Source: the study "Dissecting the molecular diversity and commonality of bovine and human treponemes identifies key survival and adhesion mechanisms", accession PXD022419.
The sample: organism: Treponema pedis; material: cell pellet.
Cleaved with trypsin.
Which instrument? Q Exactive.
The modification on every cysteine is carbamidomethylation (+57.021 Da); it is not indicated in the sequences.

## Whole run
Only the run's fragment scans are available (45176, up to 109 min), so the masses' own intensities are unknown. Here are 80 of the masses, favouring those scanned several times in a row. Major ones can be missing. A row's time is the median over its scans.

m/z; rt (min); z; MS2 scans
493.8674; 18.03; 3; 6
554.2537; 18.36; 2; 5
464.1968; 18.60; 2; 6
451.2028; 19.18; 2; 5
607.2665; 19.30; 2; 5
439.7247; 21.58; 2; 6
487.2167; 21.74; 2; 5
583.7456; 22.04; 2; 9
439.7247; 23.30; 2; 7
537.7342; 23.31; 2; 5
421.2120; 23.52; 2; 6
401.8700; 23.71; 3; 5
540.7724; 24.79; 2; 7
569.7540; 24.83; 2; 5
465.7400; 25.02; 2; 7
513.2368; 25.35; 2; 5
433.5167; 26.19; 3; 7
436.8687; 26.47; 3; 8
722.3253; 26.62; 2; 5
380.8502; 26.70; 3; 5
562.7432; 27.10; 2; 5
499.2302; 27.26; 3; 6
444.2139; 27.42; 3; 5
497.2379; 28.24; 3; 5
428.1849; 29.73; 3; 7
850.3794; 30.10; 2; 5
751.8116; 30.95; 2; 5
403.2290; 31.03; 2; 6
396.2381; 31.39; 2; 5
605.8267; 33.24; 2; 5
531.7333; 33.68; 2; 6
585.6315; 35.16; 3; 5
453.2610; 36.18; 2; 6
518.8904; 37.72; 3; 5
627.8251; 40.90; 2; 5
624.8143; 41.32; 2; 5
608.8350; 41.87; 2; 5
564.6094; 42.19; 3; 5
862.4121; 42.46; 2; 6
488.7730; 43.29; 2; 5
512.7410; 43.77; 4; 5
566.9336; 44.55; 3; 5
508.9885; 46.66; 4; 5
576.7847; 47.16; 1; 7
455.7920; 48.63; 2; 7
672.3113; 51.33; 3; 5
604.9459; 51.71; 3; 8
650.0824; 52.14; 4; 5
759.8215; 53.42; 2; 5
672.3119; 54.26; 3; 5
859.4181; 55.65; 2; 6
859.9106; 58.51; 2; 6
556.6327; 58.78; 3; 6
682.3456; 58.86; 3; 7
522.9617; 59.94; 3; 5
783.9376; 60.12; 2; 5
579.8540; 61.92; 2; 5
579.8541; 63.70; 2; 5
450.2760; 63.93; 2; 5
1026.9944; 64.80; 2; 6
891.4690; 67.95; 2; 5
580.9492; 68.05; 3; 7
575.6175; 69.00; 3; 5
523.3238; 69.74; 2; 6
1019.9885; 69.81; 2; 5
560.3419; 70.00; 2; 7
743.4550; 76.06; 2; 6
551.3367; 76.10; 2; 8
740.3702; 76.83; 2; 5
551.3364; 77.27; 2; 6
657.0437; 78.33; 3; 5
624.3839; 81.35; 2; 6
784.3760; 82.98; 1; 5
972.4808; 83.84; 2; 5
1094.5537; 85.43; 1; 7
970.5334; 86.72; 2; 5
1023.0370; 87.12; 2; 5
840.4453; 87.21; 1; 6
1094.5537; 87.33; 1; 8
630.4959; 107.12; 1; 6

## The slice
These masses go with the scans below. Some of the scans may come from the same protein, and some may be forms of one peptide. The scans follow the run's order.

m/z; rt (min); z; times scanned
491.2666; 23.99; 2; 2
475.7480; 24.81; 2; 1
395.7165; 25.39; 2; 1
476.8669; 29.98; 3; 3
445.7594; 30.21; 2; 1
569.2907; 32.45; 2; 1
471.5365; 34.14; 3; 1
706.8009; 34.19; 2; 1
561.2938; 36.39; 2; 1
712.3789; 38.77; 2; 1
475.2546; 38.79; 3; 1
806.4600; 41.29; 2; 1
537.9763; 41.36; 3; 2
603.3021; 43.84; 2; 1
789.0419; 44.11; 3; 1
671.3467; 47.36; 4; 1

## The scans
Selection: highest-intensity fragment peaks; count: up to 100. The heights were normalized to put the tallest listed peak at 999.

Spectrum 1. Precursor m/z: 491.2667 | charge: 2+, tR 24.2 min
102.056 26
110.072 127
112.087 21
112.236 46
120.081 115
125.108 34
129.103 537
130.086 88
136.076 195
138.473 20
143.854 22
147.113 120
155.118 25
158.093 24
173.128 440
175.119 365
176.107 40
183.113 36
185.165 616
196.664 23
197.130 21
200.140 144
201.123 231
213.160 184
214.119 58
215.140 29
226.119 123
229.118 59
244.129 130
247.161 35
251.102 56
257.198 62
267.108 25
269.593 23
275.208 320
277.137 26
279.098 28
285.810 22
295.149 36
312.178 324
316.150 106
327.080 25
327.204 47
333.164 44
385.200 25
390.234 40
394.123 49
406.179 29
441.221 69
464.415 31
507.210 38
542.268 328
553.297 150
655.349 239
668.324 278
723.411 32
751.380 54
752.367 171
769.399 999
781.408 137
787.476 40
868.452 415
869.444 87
Peak assignments: 147.113: y1, 275.208: y2, 390.234: y3, 553.297: y4, 668.324: y5, 781.408: y6, 201.123: b2, 129.103: y1-H2O, 130.086: y1-NH3, 257.198: y2-H2O, 183.113: b2-H2O, 173.128: a2, 316.150: int. SID, 394.123: int. DYD, 507.210: int. IDYD, 136.076: immonium Y
ID: LSIDYDKK
Confidence: 0.99
Source protein: Pyruvate, phosphate dikinase (ppdK, S6A7V9, Treponema pedis)
Likely also present: IVNLTEHR/2 at m/z 491.28, with 175.119: y1, 213.160: b2, 312.178: y2, 327.204: b3, 441.221: y3, 542.268: y4, 655.349: y5, 769.399: y6

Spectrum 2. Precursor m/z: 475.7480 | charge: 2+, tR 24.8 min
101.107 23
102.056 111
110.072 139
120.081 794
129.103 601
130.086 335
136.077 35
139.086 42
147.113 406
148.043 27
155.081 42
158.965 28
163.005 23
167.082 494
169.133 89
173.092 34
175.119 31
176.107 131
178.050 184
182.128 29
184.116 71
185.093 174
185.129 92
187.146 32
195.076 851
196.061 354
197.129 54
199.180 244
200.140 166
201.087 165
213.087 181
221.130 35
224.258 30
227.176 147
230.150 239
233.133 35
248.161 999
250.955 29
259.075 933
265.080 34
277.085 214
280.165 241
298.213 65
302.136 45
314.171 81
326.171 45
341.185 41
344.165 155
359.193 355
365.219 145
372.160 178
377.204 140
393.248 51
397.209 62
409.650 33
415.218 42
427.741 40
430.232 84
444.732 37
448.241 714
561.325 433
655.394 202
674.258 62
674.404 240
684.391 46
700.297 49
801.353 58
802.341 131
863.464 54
Peak assignments: 147.113: y1, 248.161: y2, 377.204: y3, 448.241: y4, 561.325: y5, 674.404: y6, 277.085: b2, 129.103: y1-H2O, 130.086: y1-NH3, 230.150: y2-H2O, 359.193: y3-H2O, 430.232: y4-H2O, 213.087: b2-CH4SO, 259.075: b2-H2O, 326.171: b3-CH4SO, 372.160: b3-H2O, 102.056: a1, 173.092: int. AE-CO, 185.129: int. IA, 199.180: int. II-CO, 201.087: int. AE, 227.176: int. II, 298.213: int. IIA, 302.136: int. AET, 314.171: int. IAE, 415.218: int. IAET, 101.107: immonium K
ID: EM(+15.99)IIAETK
Confidence: 0.99
Source protein: Pyruvate, phosphate dikinase (ppdK, S6A7V9, Treponema pedis)

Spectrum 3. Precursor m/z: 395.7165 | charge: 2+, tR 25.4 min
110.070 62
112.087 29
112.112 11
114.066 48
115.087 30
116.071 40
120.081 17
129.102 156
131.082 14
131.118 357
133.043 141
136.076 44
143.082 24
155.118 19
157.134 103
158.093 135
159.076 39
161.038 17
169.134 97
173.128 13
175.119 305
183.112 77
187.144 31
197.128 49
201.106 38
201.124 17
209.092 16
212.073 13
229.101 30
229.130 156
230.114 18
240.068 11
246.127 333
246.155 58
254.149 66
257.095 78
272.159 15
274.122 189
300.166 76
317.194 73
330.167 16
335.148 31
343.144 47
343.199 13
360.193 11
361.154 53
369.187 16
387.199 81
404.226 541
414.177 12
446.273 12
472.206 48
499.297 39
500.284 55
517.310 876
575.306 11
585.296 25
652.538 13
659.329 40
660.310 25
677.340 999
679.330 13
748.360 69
Peak assignments: 175.119: y1, 246.155: y2, 317.194: y3, 404.226: y4, 517.310: y5, 677.340: y6, 274.122: b2, 158.093: y1-NH3, 229.130: y2-NH3, 300.166: y3-NH3, 499.297: y5-H2O, 500.284: y5-NH3, 659.329: y6-H2O, 660.310: y6-NH3, 330.167: y6-H2O²⁺, 246.127: a2, 115.087: int. AA-CO, 131.082: int. SA-CO, 143.082: int. AA, 159.076: int. SA, 173.128: int. LS-CO, 183.112: int. LS-H2O, 201.124: int. LS, 230.114: int. SAA, 254.149: int. LSA-H2O, 272.159: int. LSA, 343.144: int. CLS-H2O, 343.199: int. LSAA, 361.154: int. CLS, 112.087: immonium R-NH3, 133.043: immonium C(cam)
ID: ICLSAAR
Confidence: 0.99
Source protein: Pyruvate, phosphate dikinase (ppdK, S6A7V9, Treponema pedis)

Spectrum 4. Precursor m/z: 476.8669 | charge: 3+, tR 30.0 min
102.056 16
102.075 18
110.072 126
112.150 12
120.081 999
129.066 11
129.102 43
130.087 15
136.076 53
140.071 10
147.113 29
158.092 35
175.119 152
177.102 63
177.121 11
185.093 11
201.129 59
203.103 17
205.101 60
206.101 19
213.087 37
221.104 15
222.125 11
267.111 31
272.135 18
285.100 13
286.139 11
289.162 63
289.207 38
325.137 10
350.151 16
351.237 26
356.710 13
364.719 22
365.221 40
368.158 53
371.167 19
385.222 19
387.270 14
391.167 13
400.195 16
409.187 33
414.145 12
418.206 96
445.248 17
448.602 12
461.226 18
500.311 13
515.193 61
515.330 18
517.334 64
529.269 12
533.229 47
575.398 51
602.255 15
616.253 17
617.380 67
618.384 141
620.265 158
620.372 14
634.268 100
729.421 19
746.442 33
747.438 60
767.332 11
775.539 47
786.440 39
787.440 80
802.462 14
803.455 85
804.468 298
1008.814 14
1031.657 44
Peak assignments: 175.119: y1, 289.162: y2, 418.206: y3, 533.229: y4, 620.265: y5, 767.332: y6, 368.158: b3, 515.193: b4, 158.092: y1-NH3, 272.135: y2-NH3, 400.195: y3-H2O, 602.255: y5-H2O, 213.087: b2-H2O, 350.151: b3-H2O, 203.103: a2, 267.111: int. EH, 285.100: int. HM(+15.99), 414.145: int. EHM(+15.99), 102.056: immonium E, 110.072: immonium H, 120.081: immonium F
ID: TEHM(+15.99)FFSDENR
Confidence: 0.99
Source protein: Pyruvate, phosphate dikinase (ppdK, S6A7V9, Treponema pedis)

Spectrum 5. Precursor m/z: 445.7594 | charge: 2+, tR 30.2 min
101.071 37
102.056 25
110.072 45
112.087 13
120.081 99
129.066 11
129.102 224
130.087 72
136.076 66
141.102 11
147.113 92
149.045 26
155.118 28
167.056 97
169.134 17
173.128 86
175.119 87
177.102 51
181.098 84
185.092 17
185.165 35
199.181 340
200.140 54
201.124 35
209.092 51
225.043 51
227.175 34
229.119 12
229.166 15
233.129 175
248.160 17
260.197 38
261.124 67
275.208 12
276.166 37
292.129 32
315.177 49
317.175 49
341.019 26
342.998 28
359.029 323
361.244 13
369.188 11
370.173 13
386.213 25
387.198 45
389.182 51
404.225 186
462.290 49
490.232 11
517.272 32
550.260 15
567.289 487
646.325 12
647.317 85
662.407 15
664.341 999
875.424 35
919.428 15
Peak assignments: 175.119: y1, 276.166: y2, 404.225: y3, 567.289: y4, 664.341: y5, 227.175: b2, 386.213: y3-H2O, 387.198: y3-NH3, 550.260: y4-NH3, 646.325: y5-H2O, 647.317: y5-NH3, 199.181: a2, 233.129: int. PY-CO, 261.124: int. PY, 292.129: int. YQ, 389.182: int. PYQ, 490.232: int. PYQT, 101.071: immonium Q, 112.087: immonium R-NH3, 136.076: immonium Y
ID: LLPYQTR
Confidence: 0.99
Source protein: Pyruvate, phosphate dikinase (ppdK, S6A7V9, Treponema pedis)

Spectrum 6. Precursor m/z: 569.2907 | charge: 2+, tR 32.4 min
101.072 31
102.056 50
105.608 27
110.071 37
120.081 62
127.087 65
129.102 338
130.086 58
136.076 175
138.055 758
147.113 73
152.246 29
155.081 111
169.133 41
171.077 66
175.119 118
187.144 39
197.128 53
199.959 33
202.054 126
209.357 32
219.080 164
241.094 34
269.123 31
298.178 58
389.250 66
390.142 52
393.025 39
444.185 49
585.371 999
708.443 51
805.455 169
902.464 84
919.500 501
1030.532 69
Peak assignments: 175.119: y1, 389.250: y3, 585.371: y5, 805.455: y7, 919.500: y8, 219.080: b2, 390.142: b4, 902.464: y8-NH3, 155.081: b2-CH4SO, 269.123: b3-CH4SO, 169.133: int. PV-CO, 197.128: int. PV, 298.178: int. PVT, 136.076: immonium Y
ID: AM(+15.99)NGYPVTIR
Confidence: 0.99
Source protein: Pyruvate, phosphate dikinase (ppdK, S6A7V9, Treponema pedis)

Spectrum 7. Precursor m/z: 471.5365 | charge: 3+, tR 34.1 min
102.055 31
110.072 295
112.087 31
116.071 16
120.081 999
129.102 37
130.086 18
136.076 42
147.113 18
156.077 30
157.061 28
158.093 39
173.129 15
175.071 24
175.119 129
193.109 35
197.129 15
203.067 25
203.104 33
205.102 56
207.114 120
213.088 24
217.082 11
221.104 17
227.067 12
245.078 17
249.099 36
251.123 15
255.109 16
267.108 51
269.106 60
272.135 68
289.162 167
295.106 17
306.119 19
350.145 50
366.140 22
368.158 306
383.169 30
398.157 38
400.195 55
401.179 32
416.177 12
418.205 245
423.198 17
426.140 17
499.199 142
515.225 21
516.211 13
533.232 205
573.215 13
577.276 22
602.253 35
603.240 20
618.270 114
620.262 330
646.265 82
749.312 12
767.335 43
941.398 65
Against scan 4, this peptide measures about 15.99 Da lighter. The peaks in common include scan 4's b3, y1, y2, y3, y4, y5 and y6. Shifted by that mass: that scan's b4 to 499.199.
Peak assignments: 175.119: y1, 289.162: y2, 418.205: y3, 533.232: y4, 620.262: y5, 767.335: y6, 368.158: b3, 499.199: b4, 646.265: b5, 158.093: y1-NH3, 272.135: y2-NH3, 400.195: y3-H2O, 401.179: y3-NH3, 515.225: y4-H2O, 516.211: y4-NH3, 602.253: y5-H2O, 603.240: y5-NH3, 213.088: b2-H2O, 350.145: b3-H2O, 203.104: a2, 618.270: a5, 175.071: int. SD-CO, 203.067: int. SD, 217.082: int. DE-CO, 227.067: int. DE-H2O, 245.078: int. DE, 249.099: int. EH-H2O, 267.108: int. EH, 269.106: int. HM, 416.177: int. HMF, 102.055: immonium E, 110.072: immonium H, 112.087: immonium R-NH3, 120.081: immonium F
ID: TEHMFFSDENR
Confidence: 0.99
Source protein: Pyruvate, phosphate dikinase (ppdK, S6A7V9, Treponema pedis)

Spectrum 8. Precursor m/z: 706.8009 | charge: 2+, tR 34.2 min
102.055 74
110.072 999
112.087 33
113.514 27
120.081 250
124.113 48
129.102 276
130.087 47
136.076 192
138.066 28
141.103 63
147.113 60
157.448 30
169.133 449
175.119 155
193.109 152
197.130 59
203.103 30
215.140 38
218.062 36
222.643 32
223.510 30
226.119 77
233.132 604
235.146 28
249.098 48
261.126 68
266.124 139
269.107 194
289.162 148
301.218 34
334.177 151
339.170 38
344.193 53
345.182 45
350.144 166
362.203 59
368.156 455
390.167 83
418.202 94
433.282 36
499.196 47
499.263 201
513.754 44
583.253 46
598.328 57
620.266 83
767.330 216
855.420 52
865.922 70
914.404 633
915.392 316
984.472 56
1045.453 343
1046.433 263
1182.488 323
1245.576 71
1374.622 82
The same neutral mass as scan 7, at another charge and at about the same time. The peaks in common include that scan's b3, b4, y1, y2, y3, y5 and y6.
Peak assignments: 175.119: y1, 289.162: y2, 418.202: y3, 620.266: y5, 767.330: y6, 914.404: y7, 1045.453: y8, 1182.488: y9, 368.156: b3, 499.196: b4, 350.144: b3-H2O, 203.103: a2, 269.107: int. HM, 102.055: immonium E, 110.072: immonium H, 112.087: immonium R-NH3, 120.081: immonium F
ID: TEHMFFSDENR
Confidence: 0.99
Source protein: Pyruvate, phosphate dikinase (ppdK, S6A7V9, Treponema pedis)
Likely also present: M(+15.99)IELNKENFEQEVHQSK/3 at m/z 707.01, with 147.113: y1, 261.126: b2, 362.203: y3, 390.167: b3, 499.263: y4, 598.328: y5, 984.472: y8, 1374.622: y11

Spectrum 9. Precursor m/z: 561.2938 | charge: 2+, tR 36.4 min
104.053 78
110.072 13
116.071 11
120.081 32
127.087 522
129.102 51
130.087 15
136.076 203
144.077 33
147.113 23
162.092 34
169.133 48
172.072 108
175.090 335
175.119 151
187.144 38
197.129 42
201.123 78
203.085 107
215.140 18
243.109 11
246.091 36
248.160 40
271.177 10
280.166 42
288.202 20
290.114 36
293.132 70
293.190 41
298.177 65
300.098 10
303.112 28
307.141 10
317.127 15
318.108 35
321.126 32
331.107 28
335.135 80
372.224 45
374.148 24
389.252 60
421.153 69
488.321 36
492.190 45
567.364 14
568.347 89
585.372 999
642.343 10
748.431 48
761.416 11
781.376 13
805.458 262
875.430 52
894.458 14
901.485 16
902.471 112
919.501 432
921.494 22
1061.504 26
Relative to scan 6, this peptide measures about 15.99 Da lighter. The peaks in common include that scan's y1, y3, y5, y7 and y8. Shifted by that mass: scan 6's b2 to 203.085, b4 to 374.148.
Peak assignments: 175.119: y1, 288.202: y2, 389.252: y3, 488.321: y4, 585.372: y5, 293.190: y5²⁺, 748.431: y6, 805.458: y7, 919.501: y8, 203.085: b2, 317.127: b3, 374.148: b4, 271.177: y2-NH3, 372.224: y3-NH3, 567.364: y5-H2O, 568.347: y5-NH3, 901.485: y8-H2O, 902.471: y8-NH3, 300.098: b3-NH3, 175.090: a2, 144.077: int. NG-CO, 169.133: int. PV-CO, 172.072: int. NG, 187.144: int. TI-CO, 197.129: int. PV, 201.123: int. VT, 215.140: int. TI, 246.091: int. MN, 280.166: int. PVT-H2O, 298.177: int. PVT, 303.112: int. MNG, 335.135: int. NGY, 104.053: immonium M, 136.076: immonium Y
ID: AMNGYPVTIR
Confidence: 0.99
Source protein: Pyruvate, phosphate dikinase (ppdK, S6A7V9, Treponema pedis)

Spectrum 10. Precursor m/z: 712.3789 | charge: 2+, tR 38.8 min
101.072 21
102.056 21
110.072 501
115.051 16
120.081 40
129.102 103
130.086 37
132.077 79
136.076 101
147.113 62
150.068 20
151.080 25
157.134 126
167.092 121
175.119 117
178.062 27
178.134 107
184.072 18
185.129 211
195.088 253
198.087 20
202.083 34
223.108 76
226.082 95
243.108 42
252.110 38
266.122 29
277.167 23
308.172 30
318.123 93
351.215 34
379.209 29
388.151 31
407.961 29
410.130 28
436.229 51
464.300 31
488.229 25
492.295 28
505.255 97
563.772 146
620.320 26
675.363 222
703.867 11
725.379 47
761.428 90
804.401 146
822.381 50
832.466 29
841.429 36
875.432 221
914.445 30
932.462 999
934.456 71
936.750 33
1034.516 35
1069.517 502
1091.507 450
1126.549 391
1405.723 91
Peak assignments: 175.119: y1, 505.255: y4, 675.363: y6, 804.401: y7, 875.432: y8, 932.462: y9, 1069.517: y10, 1126.549: y11, 563.772: y11²⁺, 620.320: y12²⁺, 185.129: b2, 492.295: b5, 318.123: y2-NH3, 488.229: y4-NH3, 914.445: y9-H2O, 157.134: a2, 464.300: a5, 703.867: parent-NH3²⁺, 167.092: int. GH-CO, 195.088: int. GH, 252.110: int. GHG, 308.172: int. IGH, 379.209: int. AIGH, 102.056: immonium E, 110.072: immonium H
ID: IAIGHGAEGIGLCR
Confidence: 0.99
Source protein: Pyruvate, phosphate dikinase (ppdK, S6A7V9, Treponema pedis)

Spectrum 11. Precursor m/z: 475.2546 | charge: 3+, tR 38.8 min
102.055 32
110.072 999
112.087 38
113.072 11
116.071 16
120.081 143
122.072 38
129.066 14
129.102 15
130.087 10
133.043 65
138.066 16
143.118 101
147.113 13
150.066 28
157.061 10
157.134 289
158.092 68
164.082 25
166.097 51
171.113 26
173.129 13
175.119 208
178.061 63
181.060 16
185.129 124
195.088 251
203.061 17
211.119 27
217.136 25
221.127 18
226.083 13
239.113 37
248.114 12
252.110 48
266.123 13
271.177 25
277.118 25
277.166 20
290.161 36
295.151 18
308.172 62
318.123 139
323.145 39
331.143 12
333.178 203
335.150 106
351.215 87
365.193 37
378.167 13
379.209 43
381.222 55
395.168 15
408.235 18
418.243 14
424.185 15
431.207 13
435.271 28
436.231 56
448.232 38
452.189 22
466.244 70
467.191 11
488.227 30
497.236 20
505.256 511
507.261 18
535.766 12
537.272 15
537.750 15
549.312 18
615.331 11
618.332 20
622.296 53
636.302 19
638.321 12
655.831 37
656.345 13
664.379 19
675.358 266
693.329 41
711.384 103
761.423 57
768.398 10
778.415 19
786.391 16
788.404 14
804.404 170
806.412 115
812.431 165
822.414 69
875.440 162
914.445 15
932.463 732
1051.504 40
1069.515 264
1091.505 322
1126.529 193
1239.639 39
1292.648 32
Same neutral mass as scan 10, in a different charge state and at about the same time. The peaks in common include scan 10's y1, y4, y6, y7, y8, y9, y10 and y11.
Peak assignments: 175.119: y1, 335.150: y2, 448.232: y3, 505.256: y4, 618.332: y5, 675.358: y6, 804.404: y7, 875.440: y8, 932.463: y9, 1069.515: y10, 1126.529: y11, 1239.639: y12, 655.831: y13²⁺, 185.129: b2, 549.312: b6, 806.412: b9, 158.092: y1-NH3, 318.123: y2-NH3, 431.207: y3-NH3, 488.227: y4-NH3, 786.391: y7-H2O, 914.445: y9-H2O, 1051.504: y10-H2O, 1292.648: y13-H2O, 788.404: b9-H2O, 157.134: a2, 778.415: a9, 129.066: int. GA, 143.118: int. IG-CO, 171.113: int. IG, 195.088: int. GH, 252.110: int. GHG, 266.123: int. HGA, 308.172: int. IGH, 323.145: int. GHGA, 331.143: int. GLC, 365.193: int. IGHG, 379.209: int. AIGH, 395.168: int. HGAE, 102.055: immonium E, 110.072: immonium H, 112.087: immonium R-NH3, 133.043: immonium C(cam)
ID: IAIGHGAEGIGLCR
Confidence: 0.99
Source protein: Pyruvate, phosphate dikinase (ppdK, S6A7V9, Treponema pedis)

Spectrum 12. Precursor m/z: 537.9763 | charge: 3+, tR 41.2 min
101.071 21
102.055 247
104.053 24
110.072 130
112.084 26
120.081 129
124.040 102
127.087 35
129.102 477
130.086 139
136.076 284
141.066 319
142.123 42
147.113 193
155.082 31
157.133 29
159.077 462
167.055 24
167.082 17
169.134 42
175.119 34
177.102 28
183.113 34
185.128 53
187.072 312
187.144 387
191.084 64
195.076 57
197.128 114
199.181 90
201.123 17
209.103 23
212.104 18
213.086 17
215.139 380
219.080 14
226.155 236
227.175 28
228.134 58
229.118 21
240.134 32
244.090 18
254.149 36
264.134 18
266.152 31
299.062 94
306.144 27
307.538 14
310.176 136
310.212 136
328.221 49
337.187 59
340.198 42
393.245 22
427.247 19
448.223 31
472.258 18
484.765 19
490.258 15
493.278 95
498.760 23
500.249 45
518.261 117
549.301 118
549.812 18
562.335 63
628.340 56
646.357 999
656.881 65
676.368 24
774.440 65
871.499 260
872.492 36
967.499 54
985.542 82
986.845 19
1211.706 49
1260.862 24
Peak assignments: 147.113: y1, 310.176: y2, 549.301: y5, 646.357: y6, 774.440: y7, 871.499: y8, 985.542: y9, 493.278: y9²⁺, 549.812: y10²⁺, 1211.706: y11, 656.881: y12²⁺, 187.072: b2, 129.102: y1-H2O, 130.086: y1-NH3, 484.765: y9-NH3²⁺, 159.077: a2, 187.144: int. LT-CO, 197.128: int. LT-H2O, 199.181: int. LI-CO, 212.104: int. NP, 215.139: int. LT, 226.155: int. PK, 227.175: int. LI, 228.134: int. IN, 240.134: int. PAA, 306.144: int. AAY, 310.212: int. LTL-H2O, 328.221: int. LTL, 337.187: int. PPAA, 340.198: int. NPK, 500.249: int. PPAAY, 562.335: int. PKPPAA, 102.055: immonium E, 136.076: immonium Y
ID: GELTLINPKPPAAYK
Confidence: 0.99
Source protein: Pyruvate, phosphate dikinase (ppdK, S6A7V9, Treponema pedis)

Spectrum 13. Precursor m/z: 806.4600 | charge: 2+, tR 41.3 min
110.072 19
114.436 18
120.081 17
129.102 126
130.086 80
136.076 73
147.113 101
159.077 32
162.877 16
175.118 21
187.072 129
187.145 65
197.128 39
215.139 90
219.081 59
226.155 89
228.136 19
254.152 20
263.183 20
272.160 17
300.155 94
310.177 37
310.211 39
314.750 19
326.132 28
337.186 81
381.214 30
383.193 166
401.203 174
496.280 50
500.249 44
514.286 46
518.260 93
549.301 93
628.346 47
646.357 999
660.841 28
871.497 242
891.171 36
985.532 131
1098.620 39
Same neutral mass as scan 12, at another charge and at about the same time. Recurring here: scan 12's b2, y1, y2, y5, y6, y8 and y9.
Peak assignments: 147.113: y1, 310.177: y2, 381.214: y3, 549.301: y5, 646.357: y6, 871.497: y8, 985.532: y9, 1098.620: y10, 187.072: b2, 300.155: b3, 401.203: b4, 514.286: b5, 129.102: y1-H2O, 130.086: y1-NH3, 383.193: b4-H2O, 496.280: b5-H2O, 159.077: a2, 272.160: a3, 187.145: int. LT-CO, 197.128: int. LT-H2O, 215.139: int. LT, 226.155: int. PK, 228.136: int. IN, 337.186: int. PPAA, 500.249: int. PPAAY, 136.076: immonium Y
ID: GELTLINPKPPAAYK
Confidence: 0.99
Source protein: Pyruvate, phosphate dikinase (ppdK, S6A7V9, Treponema pedis)

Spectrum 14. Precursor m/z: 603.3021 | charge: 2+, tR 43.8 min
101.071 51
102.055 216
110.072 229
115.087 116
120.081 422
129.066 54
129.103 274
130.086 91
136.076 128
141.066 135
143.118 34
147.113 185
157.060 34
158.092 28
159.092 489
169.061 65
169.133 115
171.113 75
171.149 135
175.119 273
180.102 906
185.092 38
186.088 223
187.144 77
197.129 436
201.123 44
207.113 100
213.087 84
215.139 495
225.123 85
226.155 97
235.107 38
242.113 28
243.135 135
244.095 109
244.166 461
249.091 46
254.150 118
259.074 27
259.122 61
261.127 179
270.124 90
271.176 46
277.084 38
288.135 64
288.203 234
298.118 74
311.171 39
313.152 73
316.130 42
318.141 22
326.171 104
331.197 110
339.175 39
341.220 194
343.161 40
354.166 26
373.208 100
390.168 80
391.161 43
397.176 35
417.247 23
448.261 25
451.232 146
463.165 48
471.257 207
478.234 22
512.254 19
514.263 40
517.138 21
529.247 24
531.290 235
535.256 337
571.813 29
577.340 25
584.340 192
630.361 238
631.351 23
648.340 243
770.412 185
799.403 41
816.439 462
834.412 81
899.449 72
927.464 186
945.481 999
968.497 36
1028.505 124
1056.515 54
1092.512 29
Peak assignments: 175.119: y1, 288.203: y2, 417.247: y3, 531.290: y4, 630.361: y5, 816.439: y6, 945.481: y7, 1092.512: y8, 261.127: b2, 390.168: b3, 158.092: y1-NH3, 271.176: y2-NH3, 514.263: y4-NH3, 927.464: y7-H2O, 197.129: b2-CH4SO, 326.171: b3-CH4SO, 512.254: b4-CH4SO, 343.161: int. VNE, 463.165: int. M(+15.99)EW, 102.055: immonium E, 159.092: immonium W
ID: IM(+15.99)EWVNEIR
Confidence: 0.99
Source protein: Pyruvate, phosphate dikinase (ppdK, S6A7V9, Treponema pedis)

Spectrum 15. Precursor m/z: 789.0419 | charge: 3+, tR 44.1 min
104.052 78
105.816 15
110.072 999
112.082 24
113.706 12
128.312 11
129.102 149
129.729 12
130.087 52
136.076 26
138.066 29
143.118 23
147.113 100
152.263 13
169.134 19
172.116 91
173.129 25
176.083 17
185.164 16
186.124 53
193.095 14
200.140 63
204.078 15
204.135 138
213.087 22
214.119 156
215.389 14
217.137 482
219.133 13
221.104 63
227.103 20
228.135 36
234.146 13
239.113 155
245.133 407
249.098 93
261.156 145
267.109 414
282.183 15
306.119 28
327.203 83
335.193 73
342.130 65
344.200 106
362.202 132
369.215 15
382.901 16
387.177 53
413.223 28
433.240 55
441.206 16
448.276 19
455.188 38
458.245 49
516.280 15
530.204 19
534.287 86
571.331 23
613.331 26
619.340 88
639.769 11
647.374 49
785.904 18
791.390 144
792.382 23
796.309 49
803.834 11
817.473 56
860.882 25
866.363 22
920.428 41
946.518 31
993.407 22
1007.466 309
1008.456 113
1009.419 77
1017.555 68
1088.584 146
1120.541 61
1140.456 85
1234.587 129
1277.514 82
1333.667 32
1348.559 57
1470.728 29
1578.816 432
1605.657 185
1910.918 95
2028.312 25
Peak assignments: 147.113: y1, 204.135: y2, 261.156: y3, 362.202: y4, 433.240: y5, 534.287: y6, 647.374: y7, 817.473: y9, 946.518: y10, 1017.555: y11, 1088.584: y12, 613.331: y13²⁺, 1470.728: y16, 1910.918: y20, 267.109: b2, 455.188: b4, 796.309: b7, 1009.419: b10, 1140.456: b11, 1277.514: b12, 1348.559: b13, 1605.657: b16, 129.102: y1-H2O, 130.087: y1-NH3, 186.124: y2-H2O, 516.280: y6-H2O, 249.098: b2-H2O, 239.113: a2, 214.119: int. VGG, 227.103: int. PE, 342.130: int. PED, 104.052: immonium M, 110.072: immonium H
ID: HETSPEDVGGMHAAEGILTATGGK
Confidence: 0.99
Source protein: Pyruvate, phosphate dikinase (ppdK, S6A7V9, Treponema pedis)
Likely also present: MLVNISEGDGNLTSK/2 at m/z 789.39, with 234.146: y2, 245.133: b2, 335.193: y3, 344.200: b3, 448.276: y4, 458.245: b4, 619.340: y6, 791.390: y8, 920.428: y9, 1007.466: y10, 1120.541: y11, 1234.587: y12

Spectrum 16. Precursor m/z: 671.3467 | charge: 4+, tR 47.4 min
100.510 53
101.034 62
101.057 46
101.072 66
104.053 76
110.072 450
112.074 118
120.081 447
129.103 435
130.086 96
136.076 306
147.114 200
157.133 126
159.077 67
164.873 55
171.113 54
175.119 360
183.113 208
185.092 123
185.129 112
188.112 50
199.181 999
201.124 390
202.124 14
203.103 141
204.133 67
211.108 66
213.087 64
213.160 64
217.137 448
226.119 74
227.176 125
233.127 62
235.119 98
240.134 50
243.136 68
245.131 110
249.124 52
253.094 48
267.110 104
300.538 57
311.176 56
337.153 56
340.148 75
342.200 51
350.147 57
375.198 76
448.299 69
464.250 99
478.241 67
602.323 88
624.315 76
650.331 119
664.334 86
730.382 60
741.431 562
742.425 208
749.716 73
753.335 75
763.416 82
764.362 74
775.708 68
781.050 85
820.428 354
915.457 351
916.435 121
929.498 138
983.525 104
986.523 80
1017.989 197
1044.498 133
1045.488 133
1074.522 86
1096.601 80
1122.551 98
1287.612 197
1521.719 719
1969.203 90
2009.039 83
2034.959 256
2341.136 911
Peak assignments: 175.119: y1, 375.198: y3, 602.323: y5, 730.382: y6, 915.457: y8, 1044.498: y9, 1287.612: y11, 1521.719: y13, 1122.551: y19²⁺, 2341.136: y20, 781.050: y20³⁺, 227.176: b2, 342.200: b3, 199.181: a2, 101.072: immonium Q, 110.072: immonium H, 120.081: immonium F
ID: LIDPPLHEFVPHDKEGQQNLAER
Confidence: 0.99
Source protein: Pyruvate, phosphate dikinase (ppdK, S6A7V9, Treponema pedis)

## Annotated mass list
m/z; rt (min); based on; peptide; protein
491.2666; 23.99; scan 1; LSIDYDKK; ppdK
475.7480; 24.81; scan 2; EM(+15.99)IIAETK; ppdK
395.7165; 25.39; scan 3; ICLSAAR; ppdK
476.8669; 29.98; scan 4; TEHM(+15.99)FFSDENR; ppdK
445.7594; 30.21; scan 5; LLPYQTR; ppdK
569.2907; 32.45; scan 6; AM(+15.99)NGYPVTIR; ppdK
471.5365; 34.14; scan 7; TEHMFFSDENR; ppdK
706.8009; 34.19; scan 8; TEHMFFSDENR; ppdK
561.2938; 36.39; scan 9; AMNGYPVTIR; ppdK
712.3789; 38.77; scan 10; IAIGHGAEGIGLCR; ppdK
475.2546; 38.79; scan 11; IAIGHGAEGIGLCR; ppdK
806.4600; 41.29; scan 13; GELTLINPKPPAAYK; ppdK
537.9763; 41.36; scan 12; GELTLINPKPPAAYK; ppdK
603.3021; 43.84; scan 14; IM(+15.99)EWVNEIR; ppdK
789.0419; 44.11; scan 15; HETSPEDVGGMHAAEGILTATGGK; ppdK
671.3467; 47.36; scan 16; LIDPPLHEFVPHDKEGQQNLAER; ppdK

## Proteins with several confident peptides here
- Scans 1, 2, 3, 4, 5, 6, 7, 8, 9, 10, 11, 12, 13, 14, 15 and 16: 11 peptides of Pyruvate, phosphate dikinase (ppdK, S6A7V9, Treponema pedis). These scans cover residues 424-430, 446-469, 491-498, 525-539, 541-549, 565-589, 595-602, 612-618 and 626-658 of its 939 residues.